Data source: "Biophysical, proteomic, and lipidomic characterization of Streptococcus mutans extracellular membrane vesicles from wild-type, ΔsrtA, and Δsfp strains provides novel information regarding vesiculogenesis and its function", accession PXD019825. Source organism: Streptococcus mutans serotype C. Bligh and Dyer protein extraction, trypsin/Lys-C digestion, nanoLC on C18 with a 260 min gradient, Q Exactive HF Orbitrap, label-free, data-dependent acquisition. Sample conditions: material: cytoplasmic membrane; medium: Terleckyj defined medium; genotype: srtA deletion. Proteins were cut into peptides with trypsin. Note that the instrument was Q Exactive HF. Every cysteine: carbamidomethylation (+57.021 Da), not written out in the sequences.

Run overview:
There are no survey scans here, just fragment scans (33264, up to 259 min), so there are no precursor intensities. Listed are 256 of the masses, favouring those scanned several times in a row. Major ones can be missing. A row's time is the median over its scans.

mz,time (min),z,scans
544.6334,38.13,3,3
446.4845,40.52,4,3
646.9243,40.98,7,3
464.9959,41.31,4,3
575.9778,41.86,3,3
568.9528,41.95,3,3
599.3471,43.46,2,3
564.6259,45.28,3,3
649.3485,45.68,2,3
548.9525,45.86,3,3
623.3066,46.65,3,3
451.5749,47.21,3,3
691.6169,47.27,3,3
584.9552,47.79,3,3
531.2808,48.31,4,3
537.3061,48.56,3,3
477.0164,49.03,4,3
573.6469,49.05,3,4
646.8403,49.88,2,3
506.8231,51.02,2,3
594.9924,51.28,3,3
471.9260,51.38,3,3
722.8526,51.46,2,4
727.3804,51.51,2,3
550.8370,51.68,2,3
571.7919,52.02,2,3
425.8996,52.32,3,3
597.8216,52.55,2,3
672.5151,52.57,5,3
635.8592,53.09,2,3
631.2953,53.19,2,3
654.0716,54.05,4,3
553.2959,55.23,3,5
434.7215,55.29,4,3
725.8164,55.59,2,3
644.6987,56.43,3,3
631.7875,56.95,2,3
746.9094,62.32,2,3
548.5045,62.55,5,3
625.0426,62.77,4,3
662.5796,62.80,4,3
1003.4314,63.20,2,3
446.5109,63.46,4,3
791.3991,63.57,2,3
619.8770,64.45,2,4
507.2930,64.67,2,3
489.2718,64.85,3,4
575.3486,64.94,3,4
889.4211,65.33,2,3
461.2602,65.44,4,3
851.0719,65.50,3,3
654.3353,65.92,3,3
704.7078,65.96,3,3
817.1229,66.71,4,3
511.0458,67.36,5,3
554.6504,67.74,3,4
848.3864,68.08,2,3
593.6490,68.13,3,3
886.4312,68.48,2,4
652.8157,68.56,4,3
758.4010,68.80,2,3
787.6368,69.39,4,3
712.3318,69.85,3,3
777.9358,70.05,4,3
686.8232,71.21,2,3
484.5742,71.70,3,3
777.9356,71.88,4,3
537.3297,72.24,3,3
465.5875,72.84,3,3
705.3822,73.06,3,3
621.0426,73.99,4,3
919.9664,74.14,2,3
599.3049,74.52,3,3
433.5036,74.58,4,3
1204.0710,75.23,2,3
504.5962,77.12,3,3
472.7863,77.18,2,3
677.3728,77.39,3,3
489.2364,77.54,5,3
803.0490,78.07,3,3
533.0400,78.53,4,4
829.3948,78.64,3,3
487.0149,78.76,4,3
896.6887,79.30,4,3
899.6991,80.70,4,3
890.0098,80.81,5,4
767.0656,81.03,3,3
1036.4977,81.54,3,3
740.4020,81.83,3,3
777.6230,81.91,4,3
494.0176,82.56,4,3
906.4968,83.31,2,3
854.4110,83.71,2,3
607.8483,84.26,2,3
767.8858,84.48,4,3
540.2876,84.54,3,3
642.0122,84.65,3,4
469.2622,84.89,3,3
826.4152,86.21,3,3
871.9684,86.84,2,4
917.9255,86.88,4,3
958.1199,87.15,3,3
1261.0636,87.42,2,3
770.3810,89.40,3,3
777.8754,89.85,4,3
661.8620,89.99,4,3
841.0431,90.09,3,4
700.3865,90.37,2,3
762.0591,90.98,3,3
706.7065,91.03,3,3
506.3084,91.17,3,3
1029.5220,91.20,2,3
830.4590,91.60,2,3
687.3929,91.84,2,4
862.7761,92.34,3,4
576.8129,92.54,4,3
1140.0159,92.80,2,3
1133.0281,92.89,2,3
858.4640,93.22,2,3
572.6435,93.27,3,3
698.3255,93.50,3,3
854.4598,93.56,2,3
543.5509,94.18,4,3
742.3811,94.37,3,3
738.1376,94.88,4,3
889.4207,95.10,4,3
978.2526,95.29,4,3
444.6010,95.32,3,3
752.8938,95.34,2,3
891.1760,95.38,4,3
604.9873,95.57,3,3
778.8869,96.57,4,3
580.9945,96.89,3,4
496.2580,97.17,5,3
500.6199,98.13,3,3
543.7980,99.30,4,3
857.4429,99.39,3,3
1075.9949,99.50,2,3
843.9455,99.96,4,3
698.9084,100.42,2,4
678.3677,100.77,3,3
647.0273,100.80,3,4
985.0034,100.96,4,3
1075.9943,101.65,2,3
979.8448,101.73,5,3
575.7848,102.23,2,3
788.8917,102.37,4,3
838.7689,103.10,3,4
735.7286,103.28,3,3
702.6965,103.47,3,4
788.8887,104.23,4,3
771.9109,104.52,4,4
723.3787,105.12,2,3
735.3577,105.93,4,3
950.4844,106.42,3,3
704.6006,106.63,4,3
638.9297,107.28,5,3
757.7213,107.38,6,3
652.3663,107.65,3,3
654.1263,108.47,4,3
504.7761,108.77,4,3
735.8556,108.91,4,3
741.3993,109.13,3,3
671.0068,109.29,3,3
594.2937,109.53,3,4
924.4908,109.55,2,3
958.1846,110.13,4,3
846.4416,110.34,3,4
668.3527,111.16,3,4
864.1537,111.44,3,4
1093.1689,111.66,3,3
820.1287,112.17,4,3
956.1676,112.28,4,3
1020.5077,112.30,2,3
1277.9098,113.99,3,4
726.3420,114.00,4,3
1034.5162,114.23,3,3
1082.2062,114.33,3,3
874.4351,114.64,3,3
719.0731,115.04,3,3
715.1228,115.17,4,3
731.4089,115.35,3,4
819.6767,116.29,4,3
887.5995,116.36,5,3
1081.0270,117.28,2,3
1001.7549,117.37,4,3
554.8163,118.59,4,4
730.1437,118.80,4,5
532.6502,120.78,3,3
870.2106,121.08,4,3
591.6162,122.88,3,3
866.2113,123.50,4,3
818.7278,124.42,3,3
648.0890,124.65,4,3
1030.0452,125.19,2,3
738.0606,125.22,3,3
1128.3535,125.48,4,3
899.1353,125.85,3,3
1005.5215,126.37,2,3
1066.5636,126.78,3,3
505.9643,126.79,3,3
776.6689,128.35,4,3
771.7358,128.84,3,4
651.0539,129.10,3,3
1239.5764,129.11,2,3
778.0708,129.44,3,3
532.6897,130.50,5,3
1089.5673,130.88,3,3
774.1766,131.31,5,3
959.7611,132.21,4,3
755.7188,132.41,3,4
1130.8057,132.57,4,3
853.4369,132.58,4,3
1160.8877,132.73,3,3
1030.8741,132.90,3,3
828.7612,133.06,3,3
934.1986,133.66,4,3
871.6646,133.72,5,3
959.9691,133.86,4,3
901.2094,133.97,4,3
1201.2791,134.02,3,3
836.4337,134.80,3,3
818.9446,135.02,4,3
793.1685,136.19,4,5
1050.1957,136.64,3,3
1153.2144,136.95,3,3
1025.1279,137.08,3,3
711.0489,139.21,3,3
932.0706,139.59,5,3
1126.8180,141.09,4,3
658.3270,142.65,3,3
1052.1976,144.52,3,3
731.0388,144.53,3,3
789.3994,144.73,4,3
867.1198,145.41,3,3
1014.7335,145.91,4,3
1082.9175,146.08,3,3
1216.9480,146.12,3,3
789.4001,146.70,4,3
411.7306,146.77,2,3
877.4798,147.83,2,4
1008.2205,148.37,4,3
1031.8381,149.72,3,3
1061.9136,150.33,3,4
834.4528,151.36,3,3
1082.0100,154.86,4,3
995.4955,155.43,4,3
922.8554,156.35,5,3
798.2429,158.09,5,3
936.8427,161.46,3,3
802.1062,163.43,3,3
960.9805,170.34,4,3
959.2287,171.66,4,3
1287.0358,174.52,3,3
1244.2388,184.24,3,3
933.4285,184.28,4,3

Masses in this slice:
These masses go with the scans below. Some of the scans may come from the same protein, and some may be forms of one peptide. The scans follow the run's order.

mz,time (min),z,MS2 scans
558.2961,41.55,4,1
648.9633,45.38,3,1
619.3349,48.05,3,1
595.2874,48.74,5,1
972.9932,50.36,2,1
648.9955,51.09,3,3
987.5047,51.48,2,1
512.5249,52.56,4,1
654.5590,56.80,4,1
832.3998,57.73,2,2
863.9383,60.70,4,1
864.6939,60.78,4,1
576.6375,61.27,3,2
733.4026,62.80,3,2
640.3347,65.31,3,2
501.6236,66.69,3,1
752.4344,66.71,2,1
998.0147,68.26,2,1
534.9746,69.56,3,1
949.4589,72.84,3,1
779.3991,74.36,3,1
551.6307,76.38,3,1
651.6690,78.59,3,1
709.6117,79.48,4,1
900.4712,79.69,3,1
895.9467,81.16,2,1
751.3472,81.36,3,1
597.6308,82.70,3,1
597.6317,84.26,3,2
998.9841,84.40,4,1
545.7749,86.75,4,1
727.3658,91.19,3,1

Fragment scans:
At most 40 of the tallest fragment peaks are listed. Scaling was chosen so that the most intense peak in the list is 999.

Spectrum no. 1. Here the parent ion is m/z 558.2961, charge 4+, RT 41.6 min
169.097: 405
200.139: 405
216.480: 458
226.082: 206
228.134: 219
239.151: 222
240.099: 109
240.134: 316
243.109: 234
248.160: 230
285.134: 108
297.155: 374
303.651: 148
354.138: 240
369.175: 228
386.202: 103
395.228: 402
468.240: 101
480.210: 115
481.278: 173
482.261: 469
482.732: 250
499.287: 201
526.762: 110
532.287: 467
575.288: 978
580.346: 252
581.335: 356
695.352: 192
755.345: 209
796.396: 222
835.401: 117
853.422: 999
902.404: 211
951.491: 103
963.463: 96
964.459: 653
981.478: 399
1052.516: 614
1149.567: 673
Match: QKEIVQQNLPAQGTYHFTK (99%)
Protein: Putative 40K cell wall protein (D4AHF2)
Marked peaks: {"y2+ +TK": 248.160, "y3+ +F": 395.228, "y4+ +H": 532.287, "y5+ +Y": 695.352, "y6+ +T": 796.396, "y7+ +G": 853.422, "y8+ +Q": 981.478, "y9+ +A": 1052.516, "y9++": 526.762, "y10+ +P": 1149.567, "y10++": 575.288, "b3+ +QKE": 386.202, "b4+ +I": 499.287, "y8-H2O+": 963.463, "y8-NH3+": 964.459, "y8-NH3++": 482.732, "b2-H2O+": 239.151, "b2-NH3+": 240.134, "b3-NH3+": 369.175, "b4-H2O+": 481.278, "b4-NH3+": 482.261, "b5-H2O+": 580.346, "b5-NH3+": 581.335, "b8-NH3+": 951.491, "PA internal": 169.097, "VQ-CO internal": 200.139, "VQ internal": 228.134, "QN internal": 243.109, "HF internal": 285.134, "PAQ internal": 297.155}

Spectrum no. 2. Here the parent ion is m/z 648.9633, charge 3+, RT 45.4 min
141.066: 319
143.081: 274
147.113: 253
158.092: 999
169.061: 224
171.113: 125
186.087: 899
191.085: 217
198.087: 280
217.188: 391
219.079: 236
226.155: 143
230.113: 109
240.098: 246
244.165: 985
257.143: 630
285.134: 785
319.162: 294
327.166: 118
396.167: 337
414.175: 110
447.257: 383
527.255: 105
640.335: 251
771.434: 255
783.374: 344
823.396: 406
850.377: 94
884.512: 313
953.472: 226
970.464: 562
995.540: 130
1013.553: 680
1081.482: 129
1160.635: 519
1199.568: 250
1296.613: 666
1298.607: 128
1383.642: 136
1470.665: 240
Match: NAASMSSPTQFNFDKGDK (99%)
Protein: Putative 40K cell wall protein (D4AHF2)
Marked peaks: {"y1+ +K": 147.113, "y3+ +GD": 319.162, "y4+ +K": 447.257, "y7+ +NFD": 823.396, "y8+ +F": 970.464, "y10+ +TQ": 1199.568, "y11+ +P": 1296.613, "y12+ +S": 1383.642, "b2+ +NA": 186.087, "y9-NH3+": 1081.482, "b2-NH3+": 169.061, "b3-NH3+": 240.098, "a2+": 158.092, "AA internal": 143.081, "SM-CO internal": 191.085, "SM internal": 219.079, "TQ internal": 230.113, "PTQ internal": 327.166}
Looks chimeric with: HFELAANIGTPK (2+), giving y2+ 244.165, b2+ 285.134, b3+ 414.175, y8+ 771.434, b7+ 783.374, y11+ 1160.635

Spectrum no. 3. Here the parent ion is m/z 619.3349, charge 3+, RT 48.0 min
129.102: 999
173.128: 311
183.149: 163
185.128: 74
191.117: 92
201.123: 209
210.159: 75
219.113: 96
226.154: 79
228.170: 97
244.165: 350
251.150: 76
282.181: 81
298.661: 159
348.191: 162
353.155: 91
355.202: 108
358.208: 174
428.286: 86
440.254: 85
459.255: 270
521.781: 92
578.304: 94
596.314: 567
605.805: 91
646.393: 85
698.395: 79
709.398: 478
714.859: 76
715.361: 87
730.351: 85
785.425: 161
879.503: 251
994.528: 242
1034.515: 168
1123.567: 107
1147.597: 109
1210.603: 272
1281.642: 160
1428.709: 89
Match: KVSIFASEDGIIHTNPK (99%)
Protein: HlyD family efflux transporter periplasmic adaptor subunit (IGS65_006445, A0AAX1K0S8)
Marked peaks: {"y2+ +PK": 244.165, "y3+ +N": 358.208, "y4+ +T": 459.255, "y5+ +H": 596.314, "y5++": 298.661, "y6+ +I": 709.398, "y6++": 355.202, "y8+ +GI": 879.503, "y8++": 440.254, "y9+ +D": 994.528, "y10+ +E": 1123.567, "y11+ +S": 1210.603, "y11++": 605.805, "y12+ +A": 1281.642, "y13+ +F": 1428.709, "y13++": 714.859, "b2+ +KV": 228.170, "b4+ +SI": 428.286, "b6+ +FA": 646.393, "b10+": 1034.515, "b11+ +I": 1147.597, "y1-H2O+": 129.102, "y2-H2O+": 226.154, "y5-H2O+": 578.304, "b2-H2O+": 210.159, "SI-CO internal": 173.128, "FA-CO internal": 191.117, "SI internal": 201.123, "FA internal": 219.113, "IH internal": 251.150, "SIF internal": 348.191, "HTN internal": 353.155, "y13++ iso1": 715.361}

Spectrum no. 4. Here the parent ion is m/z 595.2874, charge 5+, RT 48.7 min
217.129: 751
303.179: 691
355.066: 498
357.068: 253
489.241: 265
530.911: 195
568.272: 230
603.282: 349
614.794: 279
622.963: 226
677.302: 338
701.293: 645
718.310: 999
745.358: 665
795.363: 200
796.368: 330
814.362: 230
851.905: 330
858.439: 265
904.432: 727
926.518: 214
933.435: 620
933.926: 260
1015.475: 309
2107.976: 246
Match: VSDHKNNSGNYHVHLYYLLDNGEQR (90%)
Protein: Putative 40K cell wall protein (D4AHF2)
Marked peaks: {"y2+ +QR": 303.179, "y4+ +GE": 489.241, "y5+ +N": 603.282, "y6+ +D": 718.310, "b12++": 677.302, "b15++ +VHL": 851.905, "b15+++": 568.272, "b16++ +Y": 933.435, "y7-NH3+": 814.362}

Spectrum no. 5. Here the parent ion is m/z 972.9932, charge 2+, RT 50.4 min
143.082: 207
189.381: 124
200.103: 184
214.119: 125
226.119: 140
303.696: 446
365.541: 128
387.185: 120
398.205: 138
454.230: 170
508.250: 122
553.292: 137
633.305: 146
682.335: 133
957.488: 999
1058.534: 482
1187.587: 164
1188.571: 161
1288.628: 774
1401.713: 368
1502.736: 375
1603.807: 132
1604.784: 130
Match: AAAQTTLTETPQVEVEEK (99%)
Protein: Putative 40K cell wall protein (D4AHF2)
Marked peaks: {"y5+": 633.305, "y8+ +PQV": 957.488, "y9+ +T": 1058.534, "y10+ +E": 1187.587, "y11+ +T": 1288.628, "y12+ +L": 1401.713, "y14+ +TT": 1603.807, "b2+ +AA": 143.082, "b3+ +A": 214.119, "y3-H2O+": 387.185, "AQ internal": 200.103, "PQ internal": 226.119, "PQVE internal": 454.230}

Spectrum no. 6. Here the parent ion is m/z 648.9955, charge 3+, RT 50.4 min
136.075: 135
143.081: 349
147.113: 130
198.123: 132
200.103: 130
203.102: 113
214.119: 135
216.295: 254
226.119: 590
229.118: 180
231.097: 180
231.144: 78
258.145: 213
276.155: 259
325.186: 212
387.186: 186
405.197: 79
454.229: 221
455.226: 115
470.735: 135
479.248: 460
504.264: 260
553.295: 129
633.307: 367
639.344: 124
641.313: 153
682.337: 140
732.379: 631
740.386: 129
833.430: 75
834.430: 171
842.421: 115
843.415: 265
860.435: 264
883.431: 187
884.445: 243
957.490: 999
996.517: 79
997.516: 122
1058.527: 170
Same neutral mass as scan 5, at another charge and at about the same time. Recurring here: scan 5's b2+, b3+, y5+, y8+ and y9+.
Match: AAAQTTLTETPQVEVEEK (99%)
Protein: Putative 40K cell wall protein (D4AHF2)
Marked peaks: {"y1+ +K": 147.113, "y2+ +E": 276.155, "y3+ +E": 405.197, "y3++": 203.102, "y4+ +V": 504.264, "y5+ +E": 633.307, "y6+ +V": 732.379, "y7+ +Q": 860.435, "y8+ +P": 957.490, "y8++": 479.248, "y9+ +T": 1058.527, "b2+ +AA": 143.081, "b3+ +A": 214.119, "y2-H2O+": 258.145, "y3-H2O+": 387.186, "y7-H2O+": 842.421, "y7-NH3+": 843.415, "y8-NH3++": 470.735, "b7-H2O+": 639.344, "b8-H2O+": 740.386, "PQ-CO internal": 198.123, "AQ internal": 200.103, "PQ internal": 226.119, "VE internal": 229.118, "TE internal": 231.097, "PQV internal": 325.186, "PQVE internal": 454.229, "PQVEV internal": 553.295, "PQVEVE internal": 682.337}
Looks chimeric with: RQQNNIELIASENVVSK (3+), giving b5+ 641.313, y8+ 833.430, b7+ 883.431, b8+ 996.517

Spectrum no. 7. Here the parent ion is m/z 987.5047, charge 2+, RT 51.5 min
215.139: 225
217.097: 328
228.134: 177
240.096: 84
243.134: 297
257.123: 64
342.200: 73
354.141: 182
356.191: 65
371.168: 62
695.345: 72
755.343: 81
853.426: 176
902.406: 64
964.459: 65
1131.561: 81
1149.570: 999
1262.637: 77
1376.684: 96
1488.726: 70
Compared with scan 1, the neutral mass is about 256.16 Da lighter. Recurring here: scan 1's y5+, y7+ and y10+.
Match: EIVQQNLPAQGTYHFTK (90%)
Protein: Putative 40K cell wall protein (D4AHF2)
Marked peaks: {"y5+": 695.345, "y7+ +GT": 853.426, "y10+ +PAQ": 1149.570, "y11+ +L": 1262.637, "y12+ +N": 1376.684, "b2+ +EI": 243.134, "b3+ +V": 342.200, "y8-NH3+": 964.459, "y10-H2O+": 1131.561, "a2+": 215.139, "VQ internal": 228.134, "QQ internal": 257.123, "VQQ internal": 356.191}

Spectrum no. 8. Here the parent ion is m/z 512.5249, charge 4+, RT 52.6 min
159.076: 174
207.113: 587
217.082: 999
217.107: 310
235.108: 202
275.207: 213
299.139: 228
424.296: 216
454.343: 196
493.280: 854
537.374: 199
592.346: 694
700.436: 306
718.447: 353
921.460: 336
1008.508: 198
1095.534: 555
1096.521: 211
Match: KVLITYYASSDDVVSMKK (90%)
Protein: HlyD family efflux transporter periplasmic adaptor subunit (IGS65_006445, A0AAX1K0S8)
Marked peaks: {"y2+ +KK": 275.207, "y4+ +SM": 493.280, "y5+ +V": 592.346, "y8+ +DDV": 921.460, "y9+ +S": 1008.508, "y10+ +S": 1095.534, "b4+": 454.343, "b6+ +TY": 718.447, "b5-H2O+": 537.374, "b6-H2O+": 700.436, "AS internal": 159.076, "YA-CO internal": 207.113, "YA internal": 235.108}

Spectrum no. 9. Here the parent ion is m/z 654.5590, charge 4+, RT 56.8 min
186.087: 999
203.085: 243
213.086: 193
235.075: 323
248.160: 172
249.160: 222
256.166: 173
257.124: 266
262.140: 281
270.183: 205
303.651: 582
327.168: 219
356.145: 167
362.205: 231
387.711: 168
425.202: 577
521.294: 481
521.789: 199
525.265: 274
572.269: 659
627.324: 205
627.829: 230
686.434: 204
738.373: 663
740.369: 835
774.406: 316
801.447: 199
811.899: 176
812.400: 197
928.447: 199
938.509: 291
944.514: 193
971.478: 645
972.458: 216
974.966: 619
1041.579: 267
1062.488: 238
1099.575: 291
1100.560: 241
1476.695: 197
Match: NAASM[Oxidation]SSPTQFNFDKGDKVFYDK as its M+2 isotope (90%)
Protein: Putative 40K cell wall protein (D4AHF2)
Marked peaks: {"y2+ +DK": 262.140, "y3+ +Y": 425.202, "y4+ +F": 572.269, "y8+": 971.478, "y9+ +K": 1099.575, "y12++ +NFD": 738.373, "y13++ +F": 811.899, "y16++ +PTQ": 974.966, "b2+ +NA": 186.087, "b3+ +A": 257.124, "y5-H2O++": 327.168, "SM[Oxidation] internal": 235.075, "y13++ iso1": 812.400}

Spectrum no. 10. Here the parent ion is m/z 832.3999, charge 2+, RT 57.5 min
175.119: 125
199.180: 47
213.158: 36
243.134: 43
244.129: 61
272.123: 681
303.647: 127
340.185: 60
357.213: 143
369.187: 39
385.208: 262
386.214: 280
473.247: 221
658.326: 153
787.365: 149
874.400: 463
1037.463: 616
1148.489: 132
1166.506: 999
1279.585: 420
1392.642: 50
Match: GDVLIEYSENASPNR (99%)
Protein: HlyD family efflux transporter periplasmic adaptor subunit (IGS65_006445, A0AAX1K0S8)
Marked peaks: {"y1+ +R": 175.119, "y3+ +PN": 386.214, "y4+ +S": 473.247, "y6+ +NA": 658.326, "y7+ +E": 787.365, "y8+ +S": 874.400, "y9+ +Y": 1037.463, "y10+ +E": 1166.506, "y11+ +I": 1279.585, "b3+ +GDV": 272.123, "b4+ +L": 385.208, "y3-NH3+": 369.187, "y10-H2O+": 1148.489, "a3+": 244.129, "a4+": 357.213, "VL internal": 213.158, "IE internal": 243.134}

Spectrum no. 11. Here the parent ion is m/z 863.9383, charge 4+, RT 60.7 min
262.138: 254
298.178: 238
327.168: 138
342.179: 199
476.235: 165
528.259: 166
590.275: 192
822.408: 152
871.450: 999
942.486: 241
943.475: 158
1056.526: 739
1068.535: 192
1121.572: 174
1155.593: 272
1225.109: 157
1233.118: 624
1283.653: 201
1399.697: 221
Match: AAAQTTLTETPQVEVEEKENKVNAPALNVDDK (90%)
Protein: Putative 40K cell wall protein (D4AHF2)
Marked peaks: {"y2+ +DK": 262.138, "y4+ +VD": 476.235, "y5+ +N": 590.275, "y8+ +PAL": 871.450, "y9+ +A": 942.486, "y10+ +N": 1056.526, "y11+ +V": 1155.593, "y22++": 1233.118, "y22+++": 822.408, "y23++ +T": 1283.653, "b4+": 342.179, "b11-NH3+": 1068.535}

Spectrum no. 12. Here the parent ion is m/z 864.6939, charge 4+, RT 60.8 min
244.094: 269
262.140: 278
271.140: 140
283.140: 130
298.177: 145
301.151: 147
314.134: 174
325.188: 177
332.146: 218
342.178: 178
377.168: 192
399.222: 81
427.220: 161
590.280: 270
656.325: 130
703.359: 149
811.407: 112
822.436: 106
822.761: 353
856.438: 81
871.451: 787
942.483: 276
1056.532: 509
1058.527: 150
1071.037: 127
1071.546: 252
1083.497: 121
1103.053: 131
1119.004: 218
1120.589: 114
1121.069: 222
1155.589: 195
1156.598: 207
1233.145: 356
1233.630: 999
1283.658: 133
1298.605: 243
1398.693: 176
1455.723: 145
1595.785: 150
Match: AATQTTLTETPQVEVEEKESKVNAPALNVDDK (90%)
Protein: a variant or close relative of Putative 40K cell wall protein (D4AHF2)
Marked peaks: {"y2+ +DK": 262.140, "y3+ +D": 377.168, "y5+ +NV": 590.280, "y6+ +L": 703.359, "y8+ +PA": 871.451, "y9+ +A": 942.483, "y10+ +N": 1056.532, "y11+ +V": 1155.589, "y29+++": 1071.546, "y8-H2O++": 427.220, "NAP internal": 283.140, "ATQ internal": 301.151, "TET-H2O internal": 314.134, "PQV internal": 325.188, "TET internal": 332.146, "y11+ iso1": 1156.598}

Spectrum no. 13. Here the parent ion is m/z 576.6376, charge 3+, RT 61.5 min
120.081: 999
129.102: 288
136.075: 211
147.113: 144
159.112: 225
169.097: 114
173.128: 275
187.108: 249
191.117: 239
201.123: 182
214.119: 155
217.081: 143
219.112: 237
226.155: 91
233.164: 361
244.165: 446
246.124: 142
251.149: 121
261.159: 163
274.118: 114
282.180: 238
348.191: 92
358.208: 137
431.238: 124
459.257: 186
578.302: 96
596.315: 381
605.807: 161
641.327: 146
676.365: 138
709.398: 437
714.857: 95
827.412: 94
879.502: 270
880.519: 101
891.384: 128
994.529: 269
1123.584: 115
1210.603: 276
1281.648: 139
Compared with scan 3, the neutral mass is about 128.09 Da lighter. Recurring here: that scan's y6+, y8+, y9+, y10+, y11+, y11++, y12+ and y13++.
Match: VSIFASEDGIIHTNPK (99%)
Protein: HlyD family efflux transporter periplasmic adaptor subunit (IGS65_006445, A0AAX1K0S8)
Marked peaks: {"y1+ +K": 147.113, "y2+ +P": 244.165, "y3+ +N": 358.208, "y4+ +T": 459.257, "y5+ +H": 596.315, "y6+ +I": 709.398, "y8+ +GI": 879.502, "y9+ +D": 994.529, "y10+ +E": 1123.584, "y11+ +S": 1210.603, "y11++": 605.807, "y12+ +A": 1281.648, "y12++": 641.327, "y13++ +F": 714.857, "b2+ +VS": 187.108, "y1-H2O+": 129.102, "y2-H2O+": 226.155, "y5-H2O+": 578.302, "b2-H2O+": 169.097, "b3-H2O+": 282.180, "a2+": 159.112, "SI-CO internal": 173.128, "FA-CO internal": 191.117, "SI internal": 201.123, "SE internal": 217.081, "FA internal": 219.112, "IF-CO internal": 233.164, "IH internal": 251.149, "IF internal": 261.159, "SIF internal": 348.191, "Imm-F": 120.081}

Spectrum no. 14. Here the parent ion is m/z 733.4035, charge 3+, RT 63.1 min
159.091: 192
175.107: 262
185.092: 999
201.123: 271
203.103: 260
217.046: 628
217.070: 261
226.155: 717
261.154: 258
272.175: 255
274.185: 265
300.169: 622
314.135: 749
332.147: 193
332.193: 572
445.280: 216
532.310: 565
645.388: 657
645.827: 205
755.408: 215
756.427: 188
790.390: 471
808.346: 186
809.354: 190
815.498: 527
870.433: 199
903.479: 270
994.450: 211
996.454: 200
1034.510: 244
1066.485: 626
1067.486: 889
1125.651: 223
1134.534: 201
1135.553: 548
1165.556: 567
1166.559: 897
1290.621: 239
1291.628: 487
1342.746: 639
Match: TTEVEAPKPVETTGIISIANK (90%)
Protein: a variant or close relative of Putative 40K cell wall protein (D4AHF2)
Marked peaks: {"y2+ +NK": 261.154, "y3+ +A": 332.193, "y4+ +I": 445.280, "y5+ +S": 532.310, "y6+ +I": 645.388, "y8+ +GI": 815.498, "y13+": 1342.746, "b2+ +TT": 203.103, "b3+ +E": 332.147, "b2-H2O+": 185.092, "b3-H2O+": 314.135, "a2+": 175.107}

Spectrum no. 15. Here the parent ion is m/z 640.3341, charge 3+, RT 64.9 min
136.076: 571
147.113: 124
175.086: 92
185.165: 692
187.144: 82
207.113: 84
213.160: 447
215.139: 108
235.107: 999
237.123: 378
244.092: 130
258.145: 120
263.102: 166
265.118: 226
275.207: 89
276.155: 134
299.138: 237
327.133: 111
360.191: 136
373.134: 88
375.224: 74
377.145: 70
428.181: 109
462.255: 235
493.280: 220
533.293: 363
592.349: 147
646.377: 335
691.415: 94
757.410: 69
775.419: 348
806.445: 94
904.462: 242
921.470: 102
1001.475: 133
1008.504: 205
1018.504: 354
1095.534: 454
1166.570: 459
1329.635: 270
Relative to scan 8, this peptide measures about 128.09 Da lighter. Recurring here: that scan's y2+, y4+, y5+, y8+, y9+ and y10+.
Match: VLITYYASSDDVVSMKK (99%)
Protein: HlyD family efflux transporter periplasmic adaptor subunit (IGS65_006445, A0AAX1K0S8)
Marked peaks: {"y1+ +K": 147.113, "y2+ +K": 275.207, "y4+ +SM": 493.280, "y5+ +V": 592.349, "y6+ +V": 691.415, "y7+ +D": 806.445, "y8+ +D": 921.470, "y9+ +S": 1008.504, "y10+ +S": 1095.534, "y11+ +A": 1166.570, "y12+ +Y": 1329.635, "b2+ +VL": 213.160, "a2+": 185.165, "IT-CO internal": 187.144, "YA-CO internal": 207.113, "IT internal": 215.139, "YA internal": 235.107, "TY-CO internal": 237.123, "TY internal": 265.118, "YY-CO internal": 299.138, "YY internal": 327.133, "TYY internal": 428.181, "Imm-Y": 136.076}
Looks chimeric with: DFNEEIASVEK (2+), giving b2+ 263.102, y2+ 276.155, y3+ 375.224, b3+ 377.145, y4+ 462.255, y5+ 533.293, y6+ 646.377, y7+ 775.419, y8+ 904.462, y9+ 1018.504

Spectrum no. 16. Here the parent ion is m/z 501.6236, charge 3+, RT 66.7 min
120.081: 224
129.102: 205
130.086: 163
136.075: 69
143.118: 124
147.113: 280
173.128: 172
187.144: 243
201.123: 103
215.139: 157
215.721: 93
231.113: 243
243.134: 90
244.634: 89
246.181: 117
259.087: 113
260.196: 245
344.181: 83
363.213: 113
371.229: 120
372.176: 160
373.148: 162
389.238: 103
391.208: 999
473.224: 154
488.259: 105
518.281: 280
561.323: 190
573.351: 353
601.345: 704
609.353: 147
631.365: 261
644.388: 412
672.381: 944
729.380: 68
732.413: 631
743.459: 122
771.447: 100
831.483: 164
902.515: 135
Match: RYAPIAVTIEELK (99%)
Protein: Putative 40K cell wall protein (D4AHF2)
Marked peaks: {"y1+ +K": 147.113, "y2+ +L": 260.196, "y3+ +E": 389.238, "y4+ +E": 518.281, "y5+ +I": 631.365, "y6+ +T": 732.413, "y7+ +V": 831.483, "y8+ +A": 902.515, "b3+ +RYA": 391.208, "b4+ +P": 488.259, "b4++": 244.634, "b5+ +I": 601.345, "b6+ +A": 672.381, "b7+ +V": 771.447, "y1-H2O+": 129.102, "y1-NH3+": 130.086, "y3-H2O+": 371.229, "a3+": 363.213, "a5+": 573.351, "a6+": 644.388, "a7+": 743.459, "VT-CO internal": 173.128, "TI-CO internal": 187.144, "VT internal": 201.123, "TI internal": 215.139, "IE internal": 243.134, "TIE internal": 344.181, "IEE internal": 372.176, "TIEE internal": 473.224, "Imm-Y": 136.075}

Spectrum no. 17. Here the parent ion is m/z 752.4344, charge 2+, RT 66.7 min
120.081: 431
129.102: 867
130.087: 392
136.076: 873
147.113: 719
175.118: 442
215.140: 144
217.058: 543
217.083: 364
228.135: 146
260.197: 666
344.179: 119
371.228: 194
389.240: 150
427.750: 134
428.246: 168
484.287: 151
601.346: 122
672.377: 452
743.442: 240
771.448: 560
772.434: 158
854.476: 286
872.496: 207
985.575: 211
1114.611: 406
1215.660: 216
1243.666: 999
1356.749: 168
Match: RYAPIAVTIEELK as its M+1 isotope (99%)
Protein: Putative 40K cell wall protein (D4AHF2)
Marked peaks: {"y1+ +K": 147.113, "y2+ +L": 260.197, "y3+ +E": 389.240, "b5+": 601.346, "b6+ +A": 672.377, "b7+ +V": 771.448, "b8+ +T": 872.496, "b9+ +I": 985.575, "b10+ +E": 1114.611, "b11+ +E": 1243.666, "b12+ +L": 1356.749, "y1-H2O+": 129.102, "y1-NH3+": 130.087, "y3-H2O+": 371.228, "b8-H2O+": 854.476, "b8-H2O++": 427.750, "b8-NH3++": 428.246, "b9-H2O++": 484.287, "TI internal": 215.140, "TIE internal": 344.179, "Imm-Y": 136.076}

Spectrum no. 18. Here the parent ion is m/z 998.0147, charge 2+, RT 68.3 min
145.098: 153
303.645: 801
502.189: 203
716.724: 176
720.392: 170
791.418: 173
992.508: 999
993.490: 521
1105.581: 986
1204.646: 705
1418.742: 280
Match: TAQQFDVVISNASSTQGIK as its M+1 isotope (90%)
Protein: a variant or close relative of Putative 40K cell wall protein (D4AHF2)
Marked peaks: {"y7+": 720.392, "y8+ +A": 791.418, "y10+ +SN": 992.508, "y11+ +I": 1105.581, "y12+ +V": 1204.646, "y14+ +DV": 1418.742, "a2+": 145.098}

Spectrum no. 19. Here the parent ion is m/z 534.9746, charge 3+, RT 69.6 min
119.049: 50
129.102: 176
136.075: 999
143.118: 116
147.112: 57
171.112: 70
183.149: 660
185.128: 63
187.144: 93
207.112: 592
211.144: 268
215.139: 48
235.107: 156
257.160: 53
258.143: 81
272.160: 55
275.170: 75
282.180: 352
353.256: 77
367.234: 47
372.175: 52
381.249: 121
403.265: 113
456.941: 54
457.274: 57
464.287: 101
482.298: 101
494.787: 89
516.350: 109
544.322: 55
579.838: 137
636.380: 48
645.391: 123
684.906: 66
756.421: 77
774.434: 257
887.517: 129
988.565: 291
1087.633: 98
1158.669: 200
Match: YAPIAVTIEELKQK (99%)
Protein: Putative 40K cell wall protein (D4AHF2)
Marked peaks: {"y1+ +K": 147.112, "y2+ +Q": 275.170, "y3+ +K": 403.265, "y4+ +L": 516.350, "y5+ +E": 645.391, "y6+ +E": 774.434, "y7+ +I": 887.517, "y8+ +T": 988.565, "y8++": 494.787, "y9+ +V": 1087.633, "y9++": 544.322, "y10+ +A": 1158.669, "y10++": 579.838, "y11++ +I": 636.380, "y12++ +P": 684.906, "y12+++": 456.941, "b2+ +YA": 235.107, "y1-H2O+": 129.102, "y2-H2O+": 257.160, "y2-NH3+": 258.143, "y6-H2O+": 756.421, "a2+": 207.112, "AV-CO internal": 143.118, "AV internal": 171.112, "PI-CO internal": 183.149, "IA internal": 185.128, "TI-CO internal": 187.144, "PI internal": 211.144, "TI internal": 215.139, "AVT internal": 272.160, "API internal": 282.180, "IEE internal": 372.175, "PIAV internal": 381.249, "PIAVT internal": 482.298, "Imm-Y": 136.075, "y12+++ iso1": 457.274}

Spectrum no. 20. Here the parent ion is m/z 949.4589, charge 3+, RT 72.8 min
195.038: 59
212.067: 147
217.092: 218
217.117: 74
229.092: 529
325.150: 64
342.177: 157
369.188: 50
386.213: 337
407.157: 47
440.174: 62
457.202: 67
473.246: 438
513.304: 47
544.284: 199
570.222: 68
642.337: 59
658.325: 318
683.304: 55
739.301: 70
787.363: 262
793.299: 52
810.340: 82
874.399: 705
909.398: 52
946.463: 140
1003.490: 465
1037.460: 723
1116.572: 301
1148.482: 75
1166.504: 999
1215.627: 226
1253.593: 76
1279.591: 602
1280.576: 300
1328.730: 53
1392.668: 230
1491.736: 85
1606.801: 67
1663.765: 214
Relative to scan 10, this peptide measures about 1182.57 Da heavier. Shared peaks include scan 10's y3+, y4+, y6+, y7+, y8+, y9+, y10+ and y11+.
Match: NNLDNNAAVEKGDVLIEYSENASPNR (99%)
Protein: HlyD family efflux transporter periplasmic adaptor subunit (IGS65_006445, A0AAX1K0S8)
Marked peaks: {"y3+ +PNR": 386.213, "y4+ +S": 473.246, "y5+ +A": 544.284, "y6+ +N": 658.325, "y7+ +E": 787.363, "y8+ +S": 874.399, "y9+ +Y": 1037.460, "y10+ +E": 1166.504, "y11+ +I": 1279.591, "y12+ +L": 1392.668, "y13+ +V": 1491.736, "b2+ +NN": 229.092, "b3+ +L": 342.177, "b4+ +D": 457.202, "y3-NH3+": 369.188, "y10-H2O+": 1148.482, "b2-NH3+": 212.067, "b3-NH3+": 325.150, "b4-NH3+": 440.174, "b7-NH3+": 739.301, "b8-NH3+": 810.340, "b9-NH3+": 909.398}

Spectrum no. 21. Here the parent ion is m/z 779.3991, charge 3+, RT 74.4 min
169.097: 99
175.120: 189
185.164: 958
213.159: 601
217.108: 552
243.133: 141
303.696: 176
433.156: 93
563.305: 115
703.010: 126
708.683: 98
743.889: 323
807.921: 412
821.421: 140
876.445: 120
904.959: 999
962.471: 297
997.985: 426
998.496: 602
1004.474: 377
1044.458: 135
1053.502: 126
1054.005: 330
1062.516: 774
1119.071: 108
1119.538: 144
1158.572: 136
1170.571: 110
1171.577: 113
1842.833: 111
Match: VLEADGHQWISYVSYSGIRR (90%)
Protein: Putative 40K cell wall protein (D4AHF2)
Marked peaks: {"y1+ +R": 175.120, "y12++": 743.889, "y13++ +Q": 807.921, "y14++ +H": 876.445, "y15++ +G": 904.959, "y16++ +D": 962.471, "y17++ +A": 997.985, "y18++ +E": 1062.516, "y18+++": 708.683, "y19++ +L": 1119.071, "b2+ +VL": 213.159, "y7-NH3+": 821.421, "y10-NH3+": 1170.571, "y18-H2O++": 1053.502, "y18-NH3++": 1054.005, "a2+": 185.164, "LE internal": 243.133, "y10-NH3+ iso1": 1171.577}

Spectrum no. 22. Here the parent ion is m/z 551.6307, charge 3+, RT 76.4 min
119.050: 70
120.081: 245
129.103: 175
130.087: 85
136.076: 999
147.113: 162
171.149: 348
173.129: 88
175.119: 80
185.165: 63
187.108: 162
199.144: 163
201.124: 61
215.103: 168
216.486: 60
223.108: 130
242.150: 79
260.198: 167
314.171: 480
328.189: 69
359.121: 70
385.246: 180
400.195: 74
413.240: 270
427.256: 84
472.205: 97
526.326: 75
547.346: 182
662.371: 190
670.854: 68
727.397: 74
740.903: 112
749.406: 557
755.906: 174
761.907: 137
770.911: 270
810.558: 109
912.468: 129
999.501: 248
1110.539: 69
Match: VVDVIQSYSDSSIIK (99%)
Protein: HlyD family efflux transporter periplasmic adaptor subunit (IGS65_006445, A0AAX1K0S8)
Marked peaks: {"y1+ +K": 147.113, "y2+ +I": 260.198, "y5+ +SSI": 547.346, "y6+ +D": 662.371, "y7+ +S": 749.406, "y8+ +Y": 912.468, "y9+ +S": 999.501, "b2+ +VV": 199.144, "b3+ +D": 314.171, "b4+ +V": 413.240, "b5+ +I": 526.326, "y1-H2O+": 129.103, "y1-NH3+": 130.087, "y10-NH3+": 1110.539, "a2+": 171.149, "a4+": 385.246, "SI-CO internal": 173.129, "VD-CO internal": 187.108, "SI internal": 201.124, "VD internal": 215.103, "IQ internal": 242.150, "DVI internal": 328.189, "VDVI internal": 427.256, "Imm-Y": 136.076}

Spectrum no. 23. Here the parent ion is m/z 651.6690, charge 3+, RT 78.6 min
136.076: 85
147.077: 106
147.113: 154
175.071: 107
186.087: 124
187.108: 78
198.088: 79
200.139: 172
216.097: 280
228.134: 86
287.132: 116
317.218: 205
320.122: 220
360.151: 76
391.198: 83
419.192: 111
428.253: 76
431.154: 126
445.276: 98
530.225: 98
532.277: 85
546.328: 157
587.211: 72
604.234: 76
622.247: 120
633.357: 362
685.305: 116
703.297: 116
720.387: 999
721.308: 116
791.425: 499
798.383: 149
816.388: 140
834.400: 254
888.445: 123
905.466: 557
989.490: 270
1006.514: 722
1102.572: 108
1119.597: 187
Match: SSQGFDVLITNASSTQGIK (99%)
Protein: a variant or close relative of Putative 40K cell wall protein (D4AHF2)
Marked peaks: {"y1+ +K": 147.113, "y3+ +GI": 317.218, "y4+ +Q": 445.276, "y5+ +T": 546.328, "y6+ +S": 633.357, "y7+ +S": 720.387, "y8+ +A": 791.425, "y9+ +N": 905.466, "y10+ +T": 1006.514, "y11+ +I": 1119.597, "b2+ +SS": 175.071, "b4+ +QG": 360.151, "b6+ +FD": 622.247, "b7+ +V": 721.308, "b8+ +L": 834.400, "y4-NH3+": 428.253, "y9-NH3+": 888.445, "y10-NH3+": 989.490, "y11-NH3+": 1102.572, "b6-H2O+": 604.234, "b7-H2O+": 703.297, "b8-H2O+": 816.388, "a2+": 147.077, "QG internal": 186.087, "SQ-H2O internal": 198.088, "SQ internal": 216.097, "TNA internal": 287.132, "GFD internal": 320.122, "GFDV internal": 419.192}

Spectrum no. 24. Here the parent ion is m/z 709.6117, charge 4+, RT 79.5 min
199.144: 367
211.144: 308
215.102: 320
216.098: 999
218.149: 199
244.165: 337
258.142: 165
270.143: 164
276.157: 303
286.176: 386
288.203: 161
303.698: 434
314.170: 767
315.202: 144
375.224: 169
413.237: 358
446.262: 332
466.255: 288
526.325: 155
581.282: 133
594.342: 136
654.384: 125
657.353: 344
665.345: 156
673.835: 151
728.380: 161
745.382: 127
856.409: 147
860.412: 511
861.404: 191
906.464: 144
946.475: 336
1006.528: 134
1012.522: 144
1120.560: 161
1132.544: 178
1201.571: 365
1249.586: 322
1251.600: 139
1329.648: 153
Compared with scan 22, the neutral mass is about 1182.55 Da heavier. The peaks in common include scan 22's b2+, b3+, b4+ and b5+.
Match: VVDVIQSYSDSSIIKNNLDNNAAVEK (90%)
Protein: HlyD family efflux transporter periplasmic adaptor subunit (IGS65_006445, A0AAX1K0S8)
Marked peaks: {"y2+ +EK": 276.157, "y3+ +V": 375.224, "y4+ +A": 446.262, "y7+ +NNA": 745.382, "y8+ +D": 860.412, "y11+ +NNL": 1201.571, "y12++ +K": 665.345, "b2+ +VV": 199.144, "b3+ +D": 314.170, "b4+ +V": 413.237, "b5+ +I": 526.325, "b6+ +Q": 654.384, "y2-H2O+": 258.142, "a3+": 286.176, "VD internal": 215.102, "QS internal": 216.098}

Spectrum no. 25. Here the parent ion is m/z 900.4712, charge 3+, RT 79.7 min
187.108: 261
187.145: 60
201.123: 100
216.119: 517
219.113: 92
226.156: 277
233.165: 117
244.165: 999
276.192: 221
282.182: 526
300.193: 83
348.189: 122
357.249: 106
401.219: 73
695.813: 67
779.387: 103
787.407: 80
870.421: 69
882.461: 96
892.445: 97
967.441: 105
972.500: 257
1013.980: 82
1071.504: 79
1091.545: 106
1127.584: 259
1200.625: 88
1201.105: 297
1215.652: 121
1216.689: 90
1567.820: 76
Compared with scan 13, this peptide measures about 971.50 Da heavier. The peaks in common include scan 13's b2+ and y2+. Shifted by that mass, divided by the ion's charge: that scan's y5+ to 1567.820 (y14+ here), y11++ to 1091.545 (y20++ here), y13++ to 1200.625 (y22++ here).
Match: VSIFASEDGIIHTNPKYDGANIIPK (90%)
Protein: HlyD family efflux transporter periplasmic adaptor subunit (IGS65_006445, A0AAX1K0S8)
Marked peaks: {"y2+ +PK": 244.165, "y3+ +I": 357.249, "y11+": 1215.652, "y14+ +HTN": 1567.820, "y20++": 1091.545, "y22++ +FA": 1200.625, "b2+ +VS": 187.108, "b3+ +I": 300.193, "y2-H2O+": 226.156, "y9-H2O+": 972.500, "b3-H2O+": 282.182, "b19-H2O++": 1013.980, "SI internal": 201.123, "FA internal": 219.113, "SIF internal": 348.189}

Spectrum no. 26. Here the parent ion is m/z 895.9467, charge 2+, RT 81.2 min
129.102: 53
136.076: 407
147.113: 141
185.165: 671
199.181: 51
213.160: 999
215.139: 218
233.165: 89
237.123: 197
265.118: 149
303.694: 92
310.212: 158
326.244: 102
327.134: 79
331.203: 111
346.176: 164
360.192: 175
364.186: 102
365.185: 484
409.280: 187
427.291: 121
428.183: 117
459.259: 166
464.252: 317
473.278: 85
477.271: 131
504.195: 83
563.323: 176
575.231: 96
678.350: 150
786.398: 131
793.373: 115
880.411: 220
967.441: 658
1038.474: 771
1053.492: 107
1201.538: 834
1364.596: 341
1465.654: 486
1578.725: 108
Against scan 15, this peptide measures about 128.10 Da lighter. Shared peaks include scan 15's b2+ and y1+. Shifted by that mass: scan 15's y4+ to 365.185 (y3+ here), y5+ to 464.252 (y4+ here), y6+ to 563.323 (y5+ here), y7+ to 678.350 (y6+ here), y8+ to 793.373 (y7+ here).
Match: VLITYYASSDDVVSMK (99%)
Protein: HlyD family efflux transporter periplasmic adaptor subunit (IGS65_006445, A0AAX1K0S8)
Marked peaks: {"y1+ +K": 147.113, "y3+ +SM": 365.185, "y4+ +V": 464.252, "y5+ +V": 563.323, "y6+ +D": 678.350, "y7+ +D": 793.373, "y8+ +S": 880.411, "y9+ +S": 967.441, "y10+ +A": 1038.474, "y11+ +Y": 1201.538, "y12+ +Y": 1364.596, "y13+ +T": 1465.654, "y14+ +I": 1578.725, "b2+ +VL": 213.160, "b3+ +I": 326.244, "b4+ +T": 427.291, "y1-H2O+": 129.102, "b4-H2O+": 409.280, "a2+": 185.165, "IT internal": 215.139, "TY-CO internal": 237.123, "TY internal": 265.118, "YY internal": 327.134, "TYY internal": 428.183, "Imm-Y": 136.076}

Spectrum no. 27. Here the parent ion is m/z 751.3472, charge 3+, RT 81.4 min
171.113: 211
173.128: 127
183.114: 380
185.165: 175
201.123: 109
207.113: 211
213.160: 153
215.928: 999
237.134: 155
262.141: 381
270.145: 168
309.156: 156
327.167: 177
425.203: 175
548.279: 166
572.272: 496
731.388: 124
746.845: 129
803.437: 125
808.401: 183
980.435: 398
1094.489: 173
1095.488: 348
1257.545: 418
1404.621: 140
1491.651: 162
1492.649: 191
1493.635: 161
Match: LSSPTQFSFYNGDHVFYDK (99%)
Protein: Putative 40K cell wall protein (D4AHF2)
Marked peaks: {"y2+ +DK": 262.141, "y3+ +Y": 425.203, "y4+ +F": 572.272, "y6+ +HV": 808.401, "y8+ +GD": 980.435, "y9+ +N": 1094.489, "y10+ +Y": 1257.545, "y11+ +F": 1404.621, "y12+ +S": 1491.651, "b2+ +LS": 201.123, "y5-H2O++": 327.167, "b2-H2O+": 183.114, "b3-H2O+": 270.145, "a2+": 173.128, "HV internal": 237.134, "y12+ iso1": 1492.649}

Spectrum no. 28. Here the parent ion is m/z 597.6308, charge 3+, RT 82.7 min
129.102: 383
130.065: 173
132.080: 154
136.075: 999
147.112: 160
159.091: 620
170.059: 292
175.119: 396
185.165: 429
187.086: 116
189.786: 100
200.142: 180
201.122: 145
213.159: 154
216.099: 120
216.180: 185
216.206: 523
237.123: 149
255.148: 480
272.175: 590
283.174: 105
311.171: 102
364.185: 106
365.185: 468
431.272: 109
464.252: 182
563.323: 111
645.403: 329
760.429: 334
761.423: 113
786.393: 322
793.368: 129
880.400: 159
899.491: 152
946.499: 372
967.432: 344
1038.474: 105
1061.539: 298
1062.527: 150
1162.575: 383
The same neutral mass as scan 26, at another charge, but 2 min later. The peaks in common include that scan's y1+, y3+, y4+, y5+, y7+, y8+, y9+ and y10+.
Match: VLITYYASSDDVVSMK (90%)
Protein: HlyD family efflux transporter periplasmic adaptor subunit (IGS65_006445, A0AAX1K0S8)
Marked peaks: {"y1+ +K": 147.112, "y3+ +SM": 365.185, "y4+ +V": 464.252, "y5+ +V": 563.323, "y7+ +DD": 793.368, "y8+ +S": 880.400, "y9+ +S": 967.432, "y10+ +A": 1038.474, "b2+ +VL": 213.159, "y1-H2O+": 129.102, "a2+": 185.165, "Imm-Y": 136.075}

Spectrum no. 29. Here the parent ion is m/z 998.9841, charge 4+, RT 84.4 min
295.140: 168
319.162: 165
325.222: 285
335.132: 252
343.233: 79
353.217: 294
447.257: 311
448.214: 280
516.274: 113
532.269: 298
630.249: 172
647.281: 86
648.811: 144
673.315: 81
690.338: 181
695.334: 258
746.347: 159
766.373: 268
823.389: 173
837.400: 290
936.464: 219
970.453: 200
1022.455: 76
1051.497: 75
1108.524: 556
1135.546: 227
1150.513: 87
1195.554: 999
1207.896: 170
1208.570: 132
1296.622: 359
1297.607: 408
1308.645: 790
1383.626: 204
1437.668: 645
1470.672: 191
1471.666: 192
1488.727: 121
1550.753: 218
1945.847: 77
Match: AVSIPSQGNYVFQETTPVKN[Deamidated]AASMSSPTQFNFDKGDK as its M+1 isotope (80%); else AVSIPSQGNYVFQETTPVKNAASMSSPTQFNFDKGDK as its M+2 isotope (5%)
A deamidated peptide is hard to tell from a heavier isotope of the unmodified one.
Protein: Putative 40K cell wall protein (D4AHF2)
Marked peaks, taking the likeliest candidate: {"y3+ +GDK": 319.162, "y4+ +K": 447.257, "y7+ +NFD": 823.389, "y8+ +F": 970.453, "y11+ +PTQ": 1296.622, "y11++": 648.811, "y13+ +SS": 1470.672, "y18+": 1945.847, "y21++ +PVK": 1135.546, "y33+++": 1207.896, "b4-H2O+": 353.217, "b9-NH3+": 837.400, "PVK internal": 325.222, "GNY internal": 335.132, "y13+ iso1": 1471.666}

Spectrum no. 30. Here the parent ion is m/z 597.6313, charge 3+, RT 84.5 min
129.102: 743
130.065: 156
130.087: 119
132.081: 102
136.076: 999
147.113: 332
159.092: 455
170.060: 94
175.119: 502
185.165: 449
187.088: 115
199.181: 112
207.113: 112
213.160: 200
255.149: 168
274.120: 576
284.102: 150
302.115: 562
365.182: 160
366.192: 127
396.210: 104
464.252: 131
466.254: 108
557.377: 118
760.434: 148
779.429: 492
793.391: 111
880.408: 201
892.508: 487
The same precursor as scan 28, but 2 min later. Shared peaks include scan 28's b2+, y1+, y3+, y4+ and y8+.
Match: VLITYYASSDDVVSMK (90%)
Protein: HlyD family efflux transporter periplasmic adaptor subunit (IGS65_006445, A0AAX1K0S8)
Marked peaks: {"y1+ +K": 147.113, "y3+ +SM": 365.182, "y4+ +V": 464.252, "y8+": 880.408, "b2+ +VL": 213.160, "y1-H2O+": 129.102, "y1-NH3+": 130.087, "a2+": 185.165, "Imm-Y": 136.076}

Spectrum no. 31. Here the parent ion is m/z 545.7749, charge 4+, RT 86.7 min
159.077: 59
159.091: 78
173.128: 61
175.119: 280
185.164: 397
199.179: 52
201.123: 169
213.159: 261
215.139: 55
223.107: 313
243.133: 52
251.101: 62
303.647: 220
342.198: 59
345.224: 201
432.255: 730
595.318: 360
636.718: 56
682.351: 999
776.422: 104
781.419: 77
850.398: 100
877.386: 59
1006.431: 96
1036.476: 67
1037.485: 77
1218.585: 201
Match: VLEADGHQWISYVSYSGIR (99%)
Protein: Putative 40K cell wall protein (D4AHF2)
Marked peaks: {"y1+ +R": 175.119, "y3+ +GI": 345.224, "y4+ +S": 432.255, "y5+ +Y": 595.318, "y6+ +S": 682.351, "y7+ +V": 781.419, "b2+ +VL": 213.159, "b3+ +E": 342.198, "b8+": 850.398, "b9+ +W": 1036.476, "b11-H2O+": 1218.585, "a2+": 185.164, "IS-CO internal": 173.128, "IS internal": 201.123, "LE-CO internal": 215.139, "SY-CO internal": 223.107, "LE internal": 243.133, "SY internal": 251.101, "Imm-W": 159.091, "b9+ iso1": 1037.485}

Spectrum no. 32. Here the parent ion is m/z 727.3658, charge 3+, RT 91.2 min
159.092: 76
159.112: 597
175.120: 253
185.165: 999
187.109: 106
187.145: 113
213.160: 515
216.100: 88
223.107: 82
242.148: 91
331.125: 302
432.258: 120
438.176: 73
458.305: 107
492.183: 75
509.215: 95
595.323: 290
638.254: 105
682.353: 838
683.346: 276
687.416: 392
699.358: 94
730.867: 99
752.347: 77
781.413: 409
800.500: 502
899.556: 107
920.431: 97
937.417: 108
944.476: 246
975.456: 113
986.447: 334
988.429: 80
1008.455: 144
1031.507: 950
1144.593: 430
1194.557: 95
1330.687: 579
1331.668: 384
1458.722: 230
The same neutral mass as scan 31, at another charge, but 4 min later. Recurring here: that scan's b2+, y1+, y4+, y5+, y6+ and y7+.
Match: VLEADGHQWISYVSYSGIR (99%)
Protein: Putative 40K cell wall protein (D4AHF2)
Marked peaks: {"y1+ +R": 175.120, "y4+ +SGI": 432.258, "y5+ +Y": 595.323, "y6+ +S": 682.353, "y7+ +V": 781.413, "y8+ +Y": 944.476, "y9+ +S": 1031.507, "y10+ +I": 1144.593, "y11+ +W": 1330.687, "y12+ +Q": 1458.722, "b2+ +VL": 213.160, "y17-H2O++": 975.456, "a2+": 185.165, "VS-CO internal": 159.112, "VS internal": 187.109, "DGHQ internal": 438.176, "Imm-W": 159.092}

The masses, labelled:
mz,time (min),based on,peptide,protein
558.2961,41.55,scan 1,QKEIVQQNLPAQGTYHFTK,Putative 40K cell wall protein (D4AHF2)
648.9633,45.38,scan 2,NAASMSSPTQFNFDKGDK,Putative 40K cell wall protein (D4AHF2)
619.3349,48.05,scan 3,KVSIFASEDGIIHTNPK,HlyD family efflux transporter periplasmic adaptor subunit (A0AAX1K0S8)
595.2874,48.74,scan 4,VSDHKNNSGNYHVHLYYLLDNGEQR,Putative 40K cell wall protein (D4AHF2)
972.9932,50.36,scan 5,AAAQTTLTETPQVEVEEK,Putative 40K cell wall protein (D4AHF2)
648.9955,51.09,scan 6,AAAQTTLTETPQVEVEEK,Putative 40K cell wall protein (D4AHF2)
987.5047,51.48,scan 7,EIVQQNLPAQGTYHFTK,Putative 40K cell wall protein (D4AHF2)
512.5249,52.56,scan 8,KVLITYYASSDDVVSMKK,HlyD family efflux transporter periplasmic adaptor subunit (A0AAX1K0S8)
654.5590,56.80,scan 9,NAASM[Oxidation]SSPTQFNFDKGDKVFYDK as its M+2 isotope,Putative 40K cell wall protein (D4AHF2)
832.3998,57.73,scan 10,GDVLIEYSENASPNR,HlyD family efflux transporter periplasmic adaptor subunit (A0AAX1K0S8)
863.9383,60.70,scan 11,AAAQTTLTETPQVEVEEKENKVNAPALNVDDK,Putative 40K cell wall protein (D4AHF2)
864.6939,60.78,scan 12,AATQTTLTETPQVEVEEKESKVNAPALNVDDK,a variant or close relative of Putative 40K cell wall protein (D4AHF2)
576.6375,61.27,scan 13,VSIFASEDGIIHTNPK,HlyD family efflux transporter periplasmic adaptor subunit (A0AAX1K0S8)
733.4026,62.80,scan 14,TTEVEAPKPVETTGIISIANK,a variant or close relative of Putative 40K cell wall protein (D4AHF2)
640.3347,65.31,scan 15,VLITYYASSDDVVSMKK,HlyD family efflux transporter periplasmic adaptor subunit (A0AAX1K0S8)
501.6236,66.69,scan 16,RYAPIAVTIEELK,Putative 40K cell wall protein (D4AHF2)
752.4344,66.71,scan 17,RYAPIAVTIEELK as its M+1 isotope,Putative 40K cell wall protein (D4AHF2)
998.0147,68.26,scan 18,TAQQFDVVISNASSTQGIK as its M+1 isotope,a variant or close relative of Putative 40K cell wall protein (D4AHF2)
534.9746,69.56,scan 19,YAPIAVTIEELKQK,Putative 40K cell wall protein (D4AHF2)
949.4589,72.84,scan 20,NNLDNNAAVEKGDVLIEYSENASPNR,HlyD family efflux transporter periplasmic adaptor subunit (A0AAX1K0S8)
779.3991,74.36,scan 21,VLEADGHQWISYVSYSGIRR,Putative 40K cell wall protein (D4AHF2)
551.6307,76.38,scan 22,VVDVIQSYSDSSIIK,HlyD family efflux transporter periplasmic adaptor subunit (A0AAX1K0S8)
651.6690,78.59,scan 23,SSQGFDVLITNASSTQGIK,a variant or close relative of Putative 40K cell wall protein (D4AHF2)
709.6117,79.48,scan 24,VVDVIQSYSDSSIIKNNLDNNAAVEK,HlyD family efflux transporter periplasmic adaptor subunit (A0AAX1K0S8)
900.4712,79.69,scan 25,VSIFASEDGIIHTNPKYDGANIIPK,HlyD family efflux transporter periplasmic adaptor subunit (A0AAX1K0S8)
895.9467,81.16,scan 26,VLITYYASSDDVVSMK,HlyD family efflux transporter periplasmic adaptor subunit (A0AAX1K0S8)
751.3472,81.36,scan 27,LSSPTQFSFYNGDHVFYDK,Putative 40K cell wall protein (D4AHF2)
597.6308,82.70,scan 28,VLITYYASSDDVVSMK,HlyD family efflux transporter periplasmic adaptor subunit (A0AAX1K0S8)
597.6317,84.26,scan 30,VLITYYASSDDVVSMK,HlyD family efflux transporter periplasmic adaptor subunit (A0AAX1K0S8)
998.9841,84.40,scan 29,AVSIPSQGNYVFQETTPVKN[Deamidated]AASMSSPTQFNFDKGDK as its M+1 isotope (uncertain),Putative 40K cell wall protein (D4AHF2)
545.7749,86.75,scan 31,VLEADGHQWISYVSYSGIR,Putative 40K cell wall protein (D4AHF2)
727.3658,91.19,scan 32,VLEADGHQWISYVSYSGIR,Putative 40K cell wall protein (D4AHF2)

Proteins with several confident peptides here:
- Scans 1, 2, 4, 5, 6, 7, 9, 11, 12, 14, 16, 17, 18, 19, 21, 23, 27, 29, 31 and 32: 17 peptides of Putative 40K cell wall protein (D4AHF2) or of its close relatives.
- Scans 3, 8, 10, 13, 15, 20, 22, 24, 25, 26, 28 and 30: 10 peptides of HlyD family efflux transporter periplasmic adaptor subunit (IGS65_006445, A0AAX1K0S8). These scans cover residues 58-98, 157-182 and 198-215 of its 300 residues.